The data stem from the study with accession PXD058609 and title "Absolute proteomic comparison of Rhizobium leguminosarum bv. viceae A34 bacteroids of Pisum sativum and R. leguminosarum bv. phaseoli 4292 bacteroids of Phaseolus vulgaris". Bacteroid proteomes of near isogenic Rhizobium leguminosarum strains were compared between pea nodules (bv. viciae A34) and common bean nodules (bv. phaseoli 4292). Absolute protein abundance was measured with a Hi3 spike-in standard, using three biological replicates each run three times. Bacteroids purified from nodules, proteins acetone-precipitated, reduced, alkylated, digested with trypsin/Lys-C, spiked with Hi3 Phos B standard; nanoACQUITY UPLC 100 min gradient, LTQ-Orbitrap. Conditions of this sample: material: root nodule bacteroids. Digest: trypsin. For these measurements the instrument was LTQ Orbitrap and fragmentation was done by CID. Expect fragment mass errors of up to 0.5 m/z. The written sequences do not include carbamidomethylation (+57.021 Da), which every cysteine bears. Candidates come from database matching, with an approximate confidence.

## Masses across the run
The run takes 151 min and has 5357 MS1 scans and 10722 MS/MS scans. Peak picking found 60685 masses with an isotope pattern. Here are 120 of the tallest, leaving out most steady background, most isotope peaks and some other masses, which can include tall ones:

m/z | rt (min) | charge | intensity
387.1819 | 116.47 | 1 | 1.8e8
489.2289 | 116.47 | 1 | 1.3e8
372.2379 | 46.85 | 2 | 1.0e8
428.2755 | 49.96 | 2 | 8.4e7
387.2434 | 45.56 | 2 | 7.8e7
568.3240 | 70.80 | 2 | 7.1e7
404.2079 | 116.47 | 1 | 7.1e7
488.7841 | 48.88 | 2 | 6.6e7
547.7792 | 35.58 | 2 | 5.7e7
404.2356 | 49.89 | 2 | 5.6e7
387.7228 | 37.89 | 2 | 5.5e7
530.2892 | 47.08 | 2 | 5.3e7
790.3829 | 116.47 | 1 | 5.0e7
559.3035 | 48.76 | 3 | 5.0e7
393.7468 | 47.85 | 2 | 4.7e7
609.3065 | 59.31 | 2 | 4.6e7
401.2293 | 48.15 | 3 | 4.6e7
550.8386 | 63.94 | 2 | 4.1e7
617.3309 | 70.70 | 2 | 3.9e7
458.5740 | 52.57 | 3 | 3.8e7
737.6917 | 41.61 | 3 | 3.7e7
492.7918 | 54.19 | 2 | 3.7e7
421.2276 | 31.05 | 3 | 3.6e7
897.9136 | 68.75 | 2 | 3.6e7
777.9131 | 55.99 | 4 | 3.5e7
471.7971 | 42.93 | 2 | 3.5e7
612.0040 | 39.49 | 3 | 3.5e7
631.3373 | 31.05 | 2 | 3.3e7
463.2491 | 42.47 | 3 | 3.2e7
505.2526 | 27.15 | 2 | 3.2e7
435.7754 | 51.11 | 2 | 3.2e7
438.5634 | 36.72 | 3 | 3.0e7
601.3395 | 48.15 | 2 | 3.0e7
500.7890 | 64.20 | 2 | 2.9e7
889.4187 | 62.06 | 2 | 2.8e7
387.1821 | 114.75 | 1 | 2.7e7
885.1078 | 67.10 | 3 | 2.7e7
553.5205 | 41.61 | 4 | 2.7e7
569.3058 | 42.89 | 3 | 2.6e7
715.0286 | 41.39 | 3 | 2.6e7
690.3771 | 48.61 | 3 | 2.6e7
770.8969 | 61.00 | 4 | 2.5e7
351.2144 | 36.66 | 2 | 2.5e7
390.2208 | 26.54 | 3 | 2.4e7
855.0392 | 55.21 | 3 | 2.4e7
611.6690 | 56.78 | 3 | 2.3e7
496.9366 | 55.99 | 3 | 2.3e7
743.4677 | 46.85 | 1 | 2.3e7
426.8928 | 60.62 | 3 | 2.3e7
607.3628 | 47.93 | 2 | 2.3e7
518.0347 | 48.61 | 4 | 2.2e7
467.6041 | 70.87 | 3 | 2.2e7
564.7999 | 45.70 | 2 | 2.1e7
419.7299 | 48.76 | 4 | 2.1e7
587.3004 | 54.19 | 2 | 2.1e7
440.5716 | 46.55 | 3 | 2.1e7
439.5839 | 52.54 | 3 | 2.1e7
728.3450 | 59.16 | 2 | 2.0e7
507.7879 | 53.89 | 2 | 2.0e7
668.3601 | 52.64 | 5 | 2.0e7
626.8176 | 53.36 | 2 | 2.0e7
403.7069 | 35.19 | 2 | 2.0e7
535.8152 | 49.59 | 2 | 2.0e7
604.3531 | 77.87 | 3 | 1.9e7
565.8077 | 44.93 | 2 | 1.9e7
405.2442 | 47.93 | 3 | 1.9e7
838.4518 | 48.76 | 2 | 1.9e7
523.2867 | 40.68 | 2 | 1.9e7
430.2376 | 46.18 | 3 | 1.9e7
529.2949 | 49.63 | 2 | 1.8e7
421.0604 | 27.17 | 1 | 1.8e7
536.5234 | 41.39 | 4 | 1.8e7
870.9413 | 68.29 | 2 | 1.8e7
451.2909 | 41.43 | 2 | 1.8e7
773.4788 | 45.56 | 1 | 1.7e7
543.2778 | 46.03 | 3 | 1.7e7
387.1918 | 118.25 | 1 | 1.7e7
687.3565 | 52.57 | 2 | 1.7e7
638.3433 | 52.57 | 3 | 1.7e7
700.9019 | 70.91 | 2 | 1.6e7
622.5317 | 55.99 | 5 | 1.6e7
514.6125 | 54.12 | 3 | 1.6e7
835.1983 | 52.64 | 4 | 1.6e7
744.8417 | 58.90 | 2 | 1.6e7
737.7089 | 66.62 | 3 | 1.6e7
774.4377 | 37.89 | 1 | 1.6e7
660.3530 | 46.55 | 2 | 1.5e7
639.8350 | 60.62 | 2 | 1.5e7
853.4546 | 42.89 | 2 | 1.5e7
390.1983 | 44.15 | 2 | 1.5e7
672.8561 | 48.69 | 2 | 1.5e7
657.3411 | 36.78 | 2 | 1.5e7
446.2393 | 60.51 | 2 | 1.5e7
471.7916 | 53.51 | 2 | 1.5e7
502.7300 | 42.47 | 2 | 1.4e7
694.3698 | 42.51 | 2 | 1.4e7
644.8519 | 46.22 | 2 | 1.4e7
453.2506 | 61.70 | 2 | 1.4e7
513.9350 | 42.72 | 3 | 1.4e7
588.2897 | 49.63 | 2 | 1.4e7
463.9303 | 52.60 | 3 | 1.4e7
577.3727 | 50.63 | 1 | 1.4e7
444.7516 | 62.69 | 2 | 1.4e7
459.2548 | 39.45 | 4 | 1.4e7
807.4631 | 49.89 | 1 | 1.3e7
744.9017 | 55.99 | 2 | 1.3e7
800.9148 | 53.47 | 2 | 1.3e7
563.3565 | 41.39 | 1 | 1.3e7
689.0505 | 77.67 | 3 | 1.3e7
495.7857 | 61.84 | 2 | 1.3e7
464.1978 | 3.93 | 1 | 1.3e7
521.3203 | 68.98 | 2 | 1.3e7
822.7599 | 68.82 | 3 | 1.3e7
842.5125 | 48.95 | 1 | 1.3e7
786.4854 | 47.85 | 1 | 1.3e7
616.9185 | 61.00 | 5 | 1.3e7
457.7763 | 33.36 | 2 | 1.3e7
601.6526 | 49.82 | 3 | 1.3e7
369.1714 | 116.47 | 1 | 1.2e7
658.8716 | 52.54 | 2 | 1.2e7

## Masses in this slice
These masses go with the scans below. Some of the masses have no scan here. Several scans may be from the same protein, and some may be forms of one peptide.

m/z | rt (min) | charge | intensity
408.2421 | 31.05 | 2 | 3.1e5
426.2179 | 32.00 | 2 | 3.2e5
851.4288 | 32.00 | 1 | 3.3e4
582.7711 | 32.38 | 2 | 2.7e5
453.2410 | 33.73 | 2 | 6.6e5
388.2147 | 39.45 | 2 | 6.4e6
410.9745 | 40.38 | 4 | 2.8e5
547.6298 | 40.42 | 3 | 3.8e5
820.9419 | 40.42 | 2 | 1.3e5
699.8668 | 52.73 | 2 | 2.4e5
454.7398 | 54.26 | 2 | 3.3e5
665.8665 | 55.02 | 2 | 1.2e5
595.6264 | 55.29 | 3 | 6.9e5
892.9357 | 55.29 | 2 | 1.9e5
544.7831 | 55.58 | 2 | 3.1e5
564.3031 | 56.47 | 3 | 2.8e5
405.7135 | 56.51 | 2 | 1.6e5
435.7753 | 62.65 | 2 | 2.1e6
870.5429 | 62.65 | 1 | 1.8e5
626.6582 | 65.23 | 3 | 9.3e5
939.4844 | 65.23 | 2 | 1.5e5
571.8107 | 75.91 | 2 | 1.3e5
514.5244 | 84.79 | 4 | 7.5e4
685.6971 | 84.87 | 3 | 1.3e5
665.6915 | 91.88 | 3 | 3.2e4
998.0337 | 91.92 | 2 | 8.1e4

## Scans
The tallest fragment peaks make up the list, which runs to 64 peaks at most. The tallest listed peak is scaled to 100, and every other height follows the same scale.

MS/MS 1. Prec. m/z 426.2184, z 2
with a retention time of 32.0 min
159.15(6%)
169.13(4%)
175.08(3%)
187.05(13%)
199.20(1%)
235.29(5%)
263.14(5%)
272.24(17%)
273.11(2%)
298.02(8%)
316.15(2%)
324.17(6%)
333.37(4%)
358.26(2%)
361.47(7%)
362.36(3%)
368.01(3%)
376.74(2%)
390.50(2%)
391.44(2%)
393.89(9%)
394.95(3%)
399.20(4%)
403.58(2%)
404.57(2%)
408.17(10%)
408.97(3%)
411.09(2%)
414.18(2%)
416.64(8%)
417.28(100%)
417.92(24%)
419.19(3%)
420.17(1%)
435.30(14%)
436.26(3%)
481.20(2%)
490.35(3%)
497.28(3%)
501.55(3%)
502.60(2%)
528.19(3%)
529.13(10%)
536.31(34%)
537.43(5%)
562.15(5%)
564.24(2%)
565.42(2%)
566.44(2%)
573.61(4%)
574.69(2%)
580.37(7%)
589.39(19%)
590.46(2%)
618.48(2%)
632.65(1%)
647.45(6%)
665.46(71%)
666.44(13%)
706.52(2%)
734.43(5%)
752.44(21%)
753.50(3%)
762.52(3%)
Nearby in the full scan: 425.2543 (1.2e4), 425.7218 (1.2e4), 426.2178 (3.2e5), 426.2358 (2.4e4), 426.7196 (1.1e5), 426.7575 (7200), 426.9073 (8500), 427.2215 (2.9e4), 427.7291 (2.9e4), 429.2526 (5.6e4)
Top candidate: VSETYPR [very high]
Source protein: Chitooligosaccharide deacetylase (A4U53_02810, A0A179BR04)
Annotation: a2 = 159.15, b2-18 = 169.13, b2 = 187.05, y2 = 272.24, b3 = 316.15, b4-18 = 399.20, y3 = 435.30, y3 isotope = 436.26, y4 = 536.31, y4 isotope = 537.43, b5 = 580.37, y5-18 = 647.45, y5 = 665.46, y5 isotope = 666.44, y6-18 = 734.43, y6 = 752.44, y6 isotope = 753.50

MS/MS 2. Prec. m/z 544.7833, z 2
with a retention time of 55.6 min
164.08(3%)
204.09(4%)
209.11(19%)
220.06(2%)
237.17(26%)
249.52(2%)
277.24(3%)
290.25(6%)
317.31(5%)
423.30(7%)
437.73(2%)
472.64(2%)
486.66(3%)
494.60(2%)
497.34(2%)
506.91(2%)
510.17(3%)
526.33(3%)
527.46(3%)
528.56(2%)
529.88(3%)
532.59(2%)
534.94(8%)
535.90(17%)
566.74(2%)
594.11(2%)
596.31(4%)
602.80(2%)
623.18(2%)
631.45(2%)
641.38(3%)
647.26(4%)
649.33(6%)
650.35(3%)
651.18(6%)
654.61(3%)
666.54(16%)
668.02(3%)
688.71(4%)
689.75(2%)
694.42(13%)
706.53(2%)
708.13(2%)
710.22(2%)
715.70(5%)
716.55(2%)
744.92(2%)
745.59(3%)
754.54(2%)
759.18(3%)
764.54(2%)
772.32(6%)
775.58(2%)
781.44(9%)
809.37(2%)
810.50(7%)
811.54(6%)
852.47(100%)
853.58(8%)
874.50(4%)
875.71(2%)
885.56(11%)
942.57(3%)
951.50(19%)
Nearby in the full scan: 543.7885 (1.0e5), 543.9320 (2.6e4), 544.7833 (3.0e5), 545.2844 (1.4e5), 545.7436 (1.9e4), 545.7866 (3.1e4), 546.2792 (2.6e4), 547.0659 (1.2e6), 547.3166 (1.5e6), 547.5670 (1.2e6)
Top candidate: HVADAFMLGK [very high]
Source protein: Galactose 1-dehydrogenase (A4A59_17940, A0A154IJ06)
Annotation: y2 = 204.09, a2 = 209.11, b2 = 237.17, b3-18 = 290.25, y3 = 317.31, b4 = 423.30, parent-18^2+ = 535.90, b6 = 641.38, y6-17 = 649.33, y6-17 isotope = 650.35, y6 = 666.54, b7 = 772.32, y7 = 781.44, y8 = 852.47, y8 isotope = 853.58, b8 = 885.56, b9 = 942.57, y9 = 951.50

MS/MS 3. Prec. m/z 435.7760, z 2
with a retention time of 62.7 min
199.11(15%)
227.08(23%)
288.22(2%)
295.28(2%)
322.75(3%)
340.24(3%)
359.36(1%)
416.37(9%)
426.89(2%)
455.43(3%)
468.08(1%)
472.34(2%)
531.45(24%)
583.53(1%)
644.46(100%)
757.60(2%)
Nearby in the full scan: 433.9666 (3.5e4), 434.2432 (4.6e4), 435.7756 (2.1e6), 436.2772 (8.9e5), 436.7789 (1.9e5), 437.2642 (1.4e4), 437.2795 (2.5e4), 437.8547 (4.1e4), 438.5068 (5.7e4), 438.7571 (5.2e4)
Top candidate: LLIDGALR [very high]
Source protein: Galactose 1-dehydrogenase (A4A59_17940, A0A154IJ06)
Annotation: a2 = 199.11, y2 = 288.22, y6^2+ = 322.75, b3 = 340.24, y3 = 359.36, y4 = 416.37, parent-18^2+ = 426.89, b4 = 455.43, y5 = 531.45, b6 = 583.53, y6 = 644.46, y7 = 757.60

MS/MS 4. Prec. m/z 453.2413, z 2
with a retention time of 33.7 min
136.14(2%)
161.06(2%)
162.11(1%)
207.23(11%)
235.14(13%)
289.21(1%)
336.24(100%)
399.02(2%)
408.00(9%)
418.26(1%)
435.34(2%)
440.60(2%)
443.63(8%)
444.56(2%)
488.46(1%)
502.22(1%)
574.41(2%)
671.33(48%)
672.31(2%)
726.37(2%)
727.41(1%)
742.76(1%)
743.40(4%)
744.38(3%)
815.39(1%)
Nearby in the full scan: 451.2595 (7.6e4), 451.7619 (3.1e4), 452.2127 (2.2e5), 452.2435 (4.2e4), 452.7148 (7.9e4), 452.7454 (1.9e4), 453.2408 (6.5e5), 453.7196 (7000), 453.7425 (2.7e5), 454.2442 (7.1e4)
Top candidate: YAPGVEAAK [very high]
Source protein: Galactose 1-dehydrogenase (A4A59_17940, A0A154IJ06)
Annotation: a2 = 207.23, b2 = 235.14, y7^2+ = 336.24, y7 = 671.33, y7 isotope = 672.31

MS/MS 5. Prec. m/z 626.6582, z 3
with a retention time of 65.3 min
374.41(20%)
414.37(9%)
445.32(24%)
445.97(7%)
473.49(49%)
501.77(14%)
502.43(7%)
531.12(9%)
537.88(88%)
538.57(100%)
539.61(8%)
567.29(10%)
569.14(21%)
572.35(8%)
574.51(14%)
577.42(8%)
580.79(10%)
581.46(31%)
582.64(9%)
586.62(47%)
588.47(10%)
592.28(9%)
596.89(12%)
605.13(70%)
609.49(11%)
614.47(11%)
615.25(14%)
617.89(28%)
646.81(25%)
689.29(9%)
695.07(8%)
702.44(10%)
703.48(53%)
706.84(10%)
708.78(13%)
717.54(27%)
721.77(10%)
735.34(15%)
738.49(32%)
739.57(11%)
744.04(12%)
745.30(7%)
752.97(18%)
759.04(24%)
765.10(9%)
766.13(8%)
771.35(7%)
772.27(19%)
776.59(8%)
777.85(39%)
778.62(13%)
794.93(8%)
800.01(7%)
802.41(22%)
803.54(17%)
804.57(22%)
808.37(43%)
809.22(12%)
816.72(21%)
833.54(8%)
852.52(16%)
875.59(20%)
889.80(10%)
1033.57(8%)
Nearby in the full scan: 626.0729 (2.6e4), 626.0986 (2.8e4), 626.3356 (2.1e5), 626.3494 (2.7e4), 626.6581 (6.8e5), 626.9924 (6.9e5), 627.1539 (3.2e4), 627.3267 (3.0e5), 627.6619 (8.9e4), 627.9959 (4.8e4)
Top candidate: FDVSRVEAEQMIVQAR [very high]
Source protein: Transcription termination/antitermination protein NusA (nusA, A0A7W9ZTI8)
Annotation: y3 = 374.41, y4 = 473.49, b10^2+ = 581.46, y5 = 586.62, b12^2+ = 703.48, y6 = 717.54, b13^2+ = 752.97, y13^2+ = 759.04, y14^2+ or b14-18^2+ = 808.37, b7 = 833.54, b15^2+ = 852.52, b9 = 1033.57

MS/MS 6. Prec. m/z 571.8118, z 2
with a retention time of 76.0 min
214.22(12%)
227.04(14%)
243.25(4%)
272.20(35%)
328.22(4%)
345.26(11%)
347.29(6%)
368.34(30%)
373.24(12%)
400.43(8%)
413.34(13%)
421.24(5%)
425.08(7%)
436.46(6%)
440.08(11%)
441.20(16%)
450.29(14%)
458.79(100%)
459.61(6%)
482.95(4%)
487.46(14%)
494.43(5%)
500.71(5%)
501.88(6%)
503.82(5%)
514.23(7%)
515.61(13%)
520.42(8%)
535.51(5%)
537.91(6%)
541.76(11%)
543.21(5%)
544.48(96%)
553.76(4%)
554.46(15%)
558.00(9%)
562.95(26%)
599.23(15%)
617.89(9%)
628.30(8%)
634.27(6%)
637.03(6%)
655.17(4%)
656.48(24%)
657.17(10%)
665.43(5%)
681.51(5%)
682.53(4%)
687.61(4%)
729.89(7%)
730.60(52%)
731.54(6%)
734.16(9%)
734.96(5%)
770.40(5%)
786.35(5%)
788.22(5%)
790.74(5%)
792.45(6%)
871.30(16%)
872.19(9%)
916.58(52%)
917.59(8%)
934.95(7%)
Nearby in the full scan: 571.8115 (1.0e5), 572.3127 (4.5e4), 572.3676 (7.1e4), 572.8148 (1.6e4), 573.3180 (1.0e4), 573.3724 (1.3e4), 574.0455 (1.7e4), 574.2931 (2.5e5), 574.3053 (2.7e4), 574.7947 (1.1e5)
Top candidate: LLWWGSQPR [very high]
Source protein: ABC transporter ATP-binding protein (CUJ84_Chr004855, A0A2K9ZAC9)
Annotation: b2 = 227.04, y2 = 272.20, y3 = 400.43, b3 = 413.34, y7^2+ = 458.79, y4 = 487.46, y8^2+ = 515.61, y5 = 544.48, parent-18^2+ = 562.95, b4 = 599.23, b5 = 656.48, y6 = 730.60, y6 isotope = 731.54, b7 = 871.30, b7 isotope = 872.19, y7 = 916.58, y7 isotope = 917.59

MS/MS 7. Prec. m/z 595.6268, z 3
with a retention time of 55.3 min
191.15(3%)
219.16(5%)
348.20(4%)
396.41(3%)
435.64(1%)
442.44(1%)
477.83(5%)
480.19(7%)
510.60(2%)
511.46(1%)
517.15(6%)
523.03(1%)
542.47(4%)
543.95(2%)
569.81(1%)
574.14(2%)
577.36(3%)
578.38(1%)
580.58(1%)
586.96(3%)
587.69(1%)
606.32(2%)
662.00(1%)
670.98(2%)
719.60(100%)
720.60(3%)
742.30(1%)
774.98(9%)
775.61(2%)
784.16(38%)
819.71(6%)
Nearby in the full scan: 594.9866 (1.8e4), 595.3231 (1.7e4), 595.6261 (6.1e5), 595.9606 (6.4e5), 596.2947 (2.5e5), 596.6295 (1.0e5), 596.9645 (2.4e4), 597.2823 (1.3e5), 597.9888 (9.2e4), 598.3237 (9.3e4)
Top candidate: FAEPEQEYPSLYRR [very high]
Source protein: Galactose 1-dehydrogenase (A4A59_17940, A0A154IJ06)
Annotation: a2 = 191.15, b2 = 219.16, b3 = 348.20, y6^2+ = 396.41, y7^2+ = 477.83, y11^3+ = 480.19, y8^2+ = 542.47, b5 = 574.14, y9^2+ = 606.32, y10^2+ = 670.98, y11^2+ = 719.60, y12-18^2+ = 774.98, y12^2+ = 784.16, y13^2+ = 819.71

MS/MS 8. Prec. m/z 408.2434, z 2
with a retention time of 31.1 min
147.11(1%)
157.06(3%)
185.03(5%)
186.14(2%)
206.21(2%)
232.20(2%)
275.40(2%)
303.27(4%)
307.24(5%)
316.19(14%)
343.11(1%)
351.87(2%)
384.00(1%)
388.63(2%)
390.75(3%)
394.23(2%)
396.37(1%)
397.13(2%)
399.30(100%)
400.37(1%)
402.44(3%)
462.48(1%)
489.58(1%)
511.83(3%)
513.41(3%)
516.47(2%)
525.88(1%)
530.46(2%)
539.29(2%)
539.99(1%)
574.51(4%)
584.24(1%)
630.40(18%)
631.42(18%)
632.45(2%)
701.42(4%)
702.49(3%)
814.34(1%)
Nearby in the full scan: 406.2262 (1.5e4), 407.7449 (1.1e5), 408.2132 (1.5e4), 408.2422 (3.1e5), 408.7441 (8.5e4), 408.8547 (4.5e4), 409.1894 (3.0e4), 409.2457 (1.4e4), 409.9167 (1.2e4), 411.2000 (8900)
Top candidate: LATQVAGR [very high]
Source protein: ABC transporter ATP-binding protein (CUJ84_Chr004855, A0A2K9ZAC9)
Annotation: y2 = 232.20, y3 = 303.27, y6-18^2+ = 307.24, y6^2+ = 316.19, parent-18^2+ = 399.30, y4 = 402.44, y5 = 530.46, y6 = 631.42, y6 isotope = 632.45

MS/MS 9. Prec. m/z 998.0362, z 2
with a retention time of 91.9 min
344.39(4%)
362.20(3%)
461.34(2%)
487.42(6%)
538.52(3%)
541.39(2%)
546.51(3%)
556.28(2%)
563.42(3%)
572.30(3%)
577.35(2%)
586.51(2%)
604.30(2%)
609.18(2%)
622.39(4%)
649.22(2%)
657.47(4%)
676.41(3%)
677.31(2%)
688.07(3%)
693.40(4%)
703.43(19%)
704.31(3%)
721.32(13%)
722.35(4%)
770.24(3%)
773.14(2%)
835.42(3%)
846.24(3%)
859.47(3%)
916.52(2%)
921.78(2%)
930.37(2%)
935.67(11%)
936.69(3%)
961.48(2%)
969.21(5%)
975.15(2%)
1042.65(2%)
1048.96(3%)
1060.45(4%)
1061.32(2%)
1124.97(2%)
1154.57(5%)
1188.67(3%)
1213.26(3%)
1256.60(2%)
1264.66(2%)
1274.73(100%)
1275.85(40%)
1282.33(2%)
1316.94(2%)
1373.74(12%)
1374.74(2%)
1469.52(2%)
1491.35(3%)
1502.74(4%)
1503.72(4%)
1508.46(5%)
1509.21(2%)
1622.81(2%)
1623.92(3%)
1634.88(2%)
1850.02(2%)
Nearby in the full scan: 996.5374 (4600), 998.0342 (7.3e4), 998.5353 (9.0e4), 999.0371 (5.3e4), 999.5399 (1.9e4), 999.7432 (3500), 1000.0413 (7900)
Top candidate: LFTMEVPEIYDGIIQVK [very high]
Source protein: Transcription termination/antitermination protein NusA (nusA, A0A7W9ZTI8)
Annotation: b3-18 = 344.39, b3 = 362.20, y4 = 487.42, b5-18 = 604.30, b5 = 622.39, y6 = 657.47, a6 = 693.40, b6-18 = 703.43, b6-18 isotope = 704.31, b6 = 721.32, b6 isotope = 722.35, y8 = 935.67, y8 isotope = 936.69, b9 = 1060.45, b9 isotope = 1061.32, y11 = 1274.73, y11 isotope = 1275.85, y12 = 1373.74, y12 isotope = 1374.74, y13 = 1502.74, y13 isotope = 1503.72

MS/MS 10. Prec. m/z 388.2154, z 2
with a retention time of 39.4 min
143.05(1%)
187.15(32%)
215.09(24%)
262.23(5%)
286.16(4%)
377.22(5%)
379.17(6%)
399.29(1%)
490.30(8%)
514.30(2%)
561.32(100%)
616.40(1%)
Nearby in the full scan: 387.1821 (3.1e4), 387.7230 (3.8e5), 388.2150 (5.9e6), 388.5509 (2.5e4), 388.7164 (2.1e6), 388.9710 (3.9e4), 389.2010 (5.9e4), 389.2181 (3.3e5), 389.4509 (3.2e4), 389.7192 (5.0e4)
Top candidate: TIADLDK [moderate]
Source protein: Short-chain dehydrogenase (A4U53_06765, A0A179BDD6), if the peptide is right
Annotation: a2 = 187.15, b2 = 215.09, y2 = 262.23, b3 = 286.16, parent-18^2+ = 379.17, y4 = 490.30, b5 = 514.30, y5 = 561.32

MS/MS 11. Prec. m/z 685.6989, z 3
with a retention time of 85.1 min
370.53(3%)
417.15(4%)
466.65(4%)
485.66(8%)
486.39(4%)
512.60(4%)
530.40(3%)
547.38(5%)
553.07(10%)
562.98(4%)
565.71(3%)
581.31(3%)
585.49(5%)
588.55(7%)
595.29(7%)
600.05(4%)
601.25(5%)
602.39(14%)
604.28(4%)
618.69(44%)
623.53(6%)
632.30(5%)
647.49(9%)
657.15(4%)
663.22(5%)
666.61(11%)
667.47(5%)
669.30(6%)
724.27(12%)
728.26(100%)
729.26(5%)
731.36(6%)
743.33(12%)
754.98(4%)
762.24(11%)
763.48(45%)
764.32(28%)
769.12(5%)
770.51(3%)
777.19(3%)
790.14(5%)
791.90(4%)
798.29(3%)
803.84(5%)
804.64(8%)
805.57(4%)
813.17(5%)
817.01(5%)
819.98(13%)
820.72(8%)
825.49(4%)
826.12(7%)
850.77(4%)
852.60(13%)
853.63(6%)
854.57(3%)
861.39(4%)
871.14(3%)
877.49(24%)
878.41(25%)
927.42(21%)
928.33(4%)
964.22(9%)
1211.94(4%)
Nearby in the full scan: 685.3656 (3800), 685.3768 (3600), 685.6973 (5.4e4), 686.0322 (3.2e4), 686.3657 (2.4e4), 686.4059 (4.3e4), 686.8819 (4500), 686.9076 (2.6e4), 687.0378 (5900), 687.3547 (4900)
Top candidate: SDVDLAPLRHVADAFMLGK [very high]
Source protein: Galactose 1-dehydrogenase (A4A59_17940, A0A154IJ06)
Annotation: b4 = 417.15, b5 = 530.40, b10^2+ = 553.07, b11^2+ = 602.39, y17^3+ = 618.69, y6 = 666.61, y6 isotope = 667.47, y13^2+ = 728.26, y14^2+ = 763.48, b15^2+ = 804.64, y15^2+ = 819.98, y8 = 852.60, y8 isotope = 853.63, y16^2+ = 877.49, y17^2+ = 927.42

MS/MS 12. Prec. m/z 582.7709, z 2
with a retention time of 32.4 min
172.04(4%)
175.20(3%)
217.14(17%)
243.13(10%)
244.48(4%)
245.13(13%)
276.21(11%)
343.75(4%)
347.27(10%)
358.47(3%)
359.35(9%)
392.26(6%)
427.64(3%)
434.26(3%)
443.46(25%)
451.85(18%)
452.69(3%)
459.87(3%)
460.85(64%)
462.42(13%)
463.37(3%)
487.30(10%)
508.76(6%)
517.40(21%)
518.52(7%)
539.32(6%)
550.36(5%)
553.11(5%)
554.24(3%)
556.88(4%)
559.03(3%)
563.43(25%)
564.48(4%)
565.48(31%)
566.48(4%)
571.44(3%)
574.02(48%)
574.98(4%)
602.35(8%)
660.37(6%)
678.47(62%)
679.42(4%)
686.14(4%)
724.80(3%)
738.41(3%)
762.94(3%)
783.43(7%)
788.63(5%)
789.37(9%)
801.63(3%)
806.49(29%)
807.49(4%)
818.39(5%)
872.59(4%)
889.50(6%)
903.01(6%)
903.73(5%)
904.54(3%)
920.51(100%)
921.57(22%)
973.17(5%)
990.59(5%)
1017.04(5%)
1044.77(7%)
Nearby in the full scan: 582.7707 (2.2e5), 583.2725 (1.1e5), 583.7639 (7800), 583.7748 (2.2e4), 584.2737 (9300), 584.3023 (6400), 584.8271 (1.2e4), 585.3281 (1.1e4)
Top candidate: MLNQDTDATR [very high]
Source protein: PRC-barrel domain containing protein (DLJ82_3481, A0A2Z4YKX5)
Annotation: y1 = 175.20, a2 = 217.14, b2 = 245.13, y2 = 276.21, y3 = 347.27, b3 = 359.35, y8-18^2+ = 451.85, y8^2+ = 460.85, y4 = 462.42, y4 isotope = 463.37, b4 = 487.30, y9^2+ = 517.40, y5 = 563.43, y5 isotope = 564.48, parent-18^2+ = 574.02, b5 = 602.35, y6-18 = 660.37, y6 = 678.47, y6 isotope = 679.42, y7-17 = 789.37, y7 = 806.49, y7 isotope = 807.49, b7 = 818.39, b8 = 889.50, y8 = 920.51, y8 isotope = 921.57, b9 = 990.59

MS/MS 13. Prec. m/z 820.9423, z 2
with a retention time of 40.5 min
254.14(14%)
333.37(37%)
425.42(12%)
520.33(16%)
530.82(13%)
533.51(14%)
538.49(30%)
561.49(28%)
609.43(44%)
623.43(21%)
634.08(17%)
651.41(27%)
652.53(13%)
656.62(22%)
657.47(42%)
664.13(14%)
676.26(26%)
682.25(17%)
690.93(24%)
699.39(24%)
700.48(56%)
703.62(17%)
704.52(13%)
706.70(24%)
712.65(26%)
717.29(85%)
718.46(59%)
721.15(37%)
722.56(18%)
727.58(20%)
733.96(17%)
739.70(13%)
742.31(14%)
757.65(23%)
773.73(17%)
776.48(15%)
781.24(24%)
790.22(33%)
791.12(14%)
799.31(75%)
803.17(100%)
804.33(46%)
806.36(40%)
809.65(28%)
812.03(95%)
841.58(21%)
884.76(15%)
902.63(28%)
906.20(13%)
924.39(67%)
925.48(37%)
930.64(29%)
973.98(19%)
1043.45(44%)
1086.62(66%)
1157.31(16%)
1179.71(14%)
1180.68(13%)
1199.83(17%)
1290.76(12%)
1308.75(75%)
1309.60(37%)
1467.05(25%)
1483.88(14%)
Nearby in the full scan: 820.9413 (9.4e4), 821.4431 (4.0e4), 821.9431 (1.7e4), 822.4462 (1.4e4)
Top candidate: VTHSLIASDRVEGTR [very high]
Source protein: PRC-barrel domain containing protein (DLJ82_3481, A0A2Z4YKX5)
Annotation: y3 = 333.37, b4 = 425.42, b5-18 = 520.33, b5 = 538.49, y5 = 561.49, a6 = 623.43, b6 = 651.41, b6 isotope = 652.53, y6 = 717.29, y13^2+ = 721.15, b7 = 722.56, b8 = 809.65, parent-18^2+ = 812.03, y8-17 = 902.63, b9 = 924.39, b9 isotope = 925.48, b11 = 1179.71, b11 isotope = 1180.68, y11-17 = 1199.83, b12-18 = 1290.76, b12 = 1308.75, b12 isotope = 1309.60, b14 = 1467.05

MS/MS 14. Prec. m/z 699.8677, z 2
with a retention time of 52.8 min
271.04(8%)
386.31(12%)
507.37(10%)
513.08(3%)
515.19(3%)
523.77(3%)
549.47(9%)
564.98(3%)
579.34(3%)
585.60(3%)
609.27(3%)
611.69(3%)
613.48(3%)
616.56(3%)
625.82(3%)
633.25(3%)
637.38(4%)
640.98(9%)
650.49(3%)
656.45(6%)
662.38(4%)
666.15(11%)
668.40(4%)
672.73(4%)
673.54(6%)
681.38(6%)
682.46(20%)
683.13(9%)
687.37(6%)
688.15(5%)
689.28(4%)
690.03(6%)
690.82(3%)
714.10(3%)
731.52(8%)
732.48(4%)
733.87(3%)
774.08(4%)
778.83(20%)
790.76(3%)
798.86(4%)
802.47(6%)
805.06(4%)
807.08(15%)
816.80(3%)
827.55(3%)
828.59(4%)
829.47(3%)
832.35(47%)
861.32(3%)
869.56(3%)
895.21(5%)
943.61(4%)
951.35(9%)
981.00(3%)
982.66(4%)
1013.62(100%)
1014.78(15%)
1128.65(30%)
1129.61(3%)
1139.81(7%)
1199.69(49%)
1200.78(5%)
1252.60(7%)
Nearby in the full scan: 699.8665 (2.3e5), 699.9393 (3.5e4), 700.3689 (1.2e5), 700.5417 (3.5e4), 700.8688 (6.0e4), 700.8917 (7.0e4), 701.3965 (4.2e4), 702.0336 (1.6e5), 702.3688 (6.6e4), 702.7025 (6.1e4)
Top candidate: AQADPNADTAALLK [very high]
Source protein: Cytochrome c oxidase cbb3-type subunit 2 (GGE66_006815, A0A7X0DXE3)
Annotation: b4 = 386.31, y10^2+ = 507.37, y11^2+ = 564.98, b6-18 = 579.34, y6 = 616.56, b7 = 668.40, y7 = 731.52, y7 isotope = 732.48, y8 = 802.47, y10 = 1013.62, y10 isotope = 1014.78, y11 = 1128.65, y11 isotope = 1129.61, y12 = 1199.69, y12 isotope = 1200.78, b13 = 1252.60

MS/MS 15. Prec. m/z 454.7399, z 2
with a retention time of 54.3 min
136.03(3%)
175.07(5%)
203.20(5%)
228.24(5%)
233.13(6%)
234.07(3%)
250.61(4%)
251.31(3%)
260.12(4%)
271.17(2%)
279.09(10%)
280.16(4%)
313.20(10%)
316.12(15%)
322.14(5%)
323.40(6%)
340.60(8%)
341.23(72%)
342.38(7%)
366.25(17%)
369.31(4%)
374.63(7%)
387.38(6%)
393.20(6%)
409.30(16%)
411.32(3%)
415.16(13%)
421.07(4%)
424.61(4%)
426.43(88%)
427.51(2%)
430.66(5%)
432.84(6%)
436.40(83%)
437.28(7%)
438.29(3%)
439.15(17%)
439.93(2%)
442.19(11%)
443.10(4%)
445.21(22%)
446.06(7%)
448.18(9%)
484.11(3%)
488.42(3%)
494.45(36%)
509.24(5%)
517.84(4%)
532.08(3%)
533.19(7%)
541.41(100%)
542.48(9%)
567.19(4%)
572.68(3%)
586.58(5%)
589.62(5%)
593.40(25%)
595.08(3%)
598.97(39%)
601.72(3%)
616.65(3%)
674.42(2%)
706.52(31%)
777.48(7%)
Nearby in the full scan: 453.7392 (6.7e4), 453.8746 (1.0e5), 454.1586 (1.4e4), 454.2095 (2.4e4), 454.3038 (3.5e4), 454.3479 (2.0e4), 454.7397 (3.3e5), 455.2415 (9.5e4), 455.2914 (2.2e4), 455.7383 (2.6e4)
Top candidate: MALVTSMR [high]
Source protein: Ubiquinol-cytochrome C reductase (BMW22_23295, A0A1L3ZF08)
Annotation: b2 = 203.20, b3 = 316.12, y3 = 393.20, b4 = 415.16, y4 = 494.45, y5 = 593.40, y6 = 706.52, y7 = 777.48

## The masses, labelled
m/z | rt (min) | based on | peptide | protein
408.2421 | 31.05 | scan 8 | LATQVAGR | ABC transporter ATP-binding protein (A0A2K9ZAC9)
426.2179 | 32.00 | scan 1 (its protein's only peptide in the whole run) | VSETYPR | Chitooligosaccharide deacetylase (A0A179BR04) (rests on one peptide)
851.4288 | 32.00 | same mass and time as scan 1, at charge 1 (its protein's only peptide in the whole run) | VSETYPR | Chitooligosaccharide deacetylase (A0A179BR04) (rests on one peptide)
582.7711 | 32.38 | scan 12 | MLNQDTDATR | PRC-barrel domain containing protein (A0A2Z4YKX5)
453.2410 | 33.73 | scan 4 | YAPGVEAAK | Galactose 1-dehydrogenase (A0A154IJ06)
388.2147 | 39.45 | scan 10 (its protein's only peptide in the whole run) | TIADLDK (uncertain) | Short-chain dehydrogenase (A0A179BDD6), if the peptide is right (rests on one peptide)
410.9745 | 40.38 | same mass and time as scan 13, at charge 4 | VTHSLIASDRVEGTR | PRC-barrel domain containing protein (A0A2Z4YKX5)
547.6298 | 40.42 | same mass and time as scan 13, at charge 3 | VTHSLIASDRVEGTR | PRC-barrel domain containing protein (A0A2Z4YKX5)
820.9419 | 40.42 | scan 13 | VTHSLIASDRVEGTR | PRC-barrel domain containing protein (A0A2Z4YKX5)
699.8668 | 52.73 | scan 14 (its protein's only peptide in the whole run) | AQADPNADTAALLK | Cytochrome c oxidase cbb3-type subunit 2 (A0A7X0DXE3) (rests on one peptide)
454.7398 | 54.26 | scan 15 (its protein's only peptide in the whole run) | MALVTSMR | Ubiquinol-cytochrome C reductase (A0A1L3ZF08) (rests on one peptide)
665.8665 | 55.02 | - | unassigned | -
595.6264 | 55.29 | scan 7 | FAEPEQEYPSLYRR | Galactose 1-dehydrogenase (A0A154IJ06)
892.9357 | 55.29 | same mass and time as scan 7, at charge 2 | FAEPEQEYPSLYRR | Galactose 1-dehydrogenase (A0A154IJ06)
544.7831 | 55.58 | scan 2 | HVADAFMLGK | Galactose 1-dehydrogenase (A0A154IJ06)
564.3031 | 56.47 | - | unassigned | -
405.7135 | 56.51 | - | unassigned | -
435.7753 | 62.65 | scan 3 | LLIDGALR | Galactose 1-dehydrogenase (A0A154IJ06)
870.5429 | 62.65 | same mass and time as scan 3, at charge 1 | LLIDGALR | Galactose 1-dehydrogenase (A0A154IJ06)
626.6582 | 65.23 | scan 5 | FDVSRVEAEQMIVQAR | nusA
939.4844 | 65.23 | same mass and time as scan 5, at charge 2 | FDVSRVEAEQMIVQAR | nusA
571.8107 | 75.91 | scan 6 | LLWWGSQPR | ABC transporter ATP-binding protein (A0A2K9ZAC9)
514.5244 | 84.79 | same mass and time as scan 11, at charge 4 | SDVDLAPLRHVADAFMLGK | Galactose 1-dehydrogenase (A0A154IJ06)
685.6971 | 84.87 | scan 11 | SDVDLAPLRHVADAFMLGK | Galactose 1-dehydrogenase (A0A154IJ06)
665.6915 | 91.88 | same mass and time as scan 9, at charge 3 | LFTMEVPEIYDGIIQVK | nusA
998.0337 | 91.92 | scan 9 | LFTMEVPEIYDGIIQVK | nusA

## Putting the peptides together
- Scans 2, 3, 4, 7 and 11: 5 peptides of Galactose 1-dehydrogenase (A4A59_17940, A0A154IJ06). These scans cover residues 121-129, 250-271 and 281-299 of its 308 residues.
- Scans 5 and 9: 2 peptides of Transcription termination/antitermination protein NusA (nusA, A0A7W9ZTI8). These scans cover residues 212-228 and 492-507 of its 535 residues.
- Scans 6 and 8: 2 peptides of ABC transporter ATP-binding protein (CUJ84_Chr004855, A0A2K9ZAC9). These scans cover residues 41-49 and 83-90 of its 433 residues.
- Scans 12 and 13: 2 peptides of PRC-barrel domain containing protein (DLJ82_3481, A0A2Z4YKX5). These scans cover residues 1-10 and 17-31 of its 130 residues.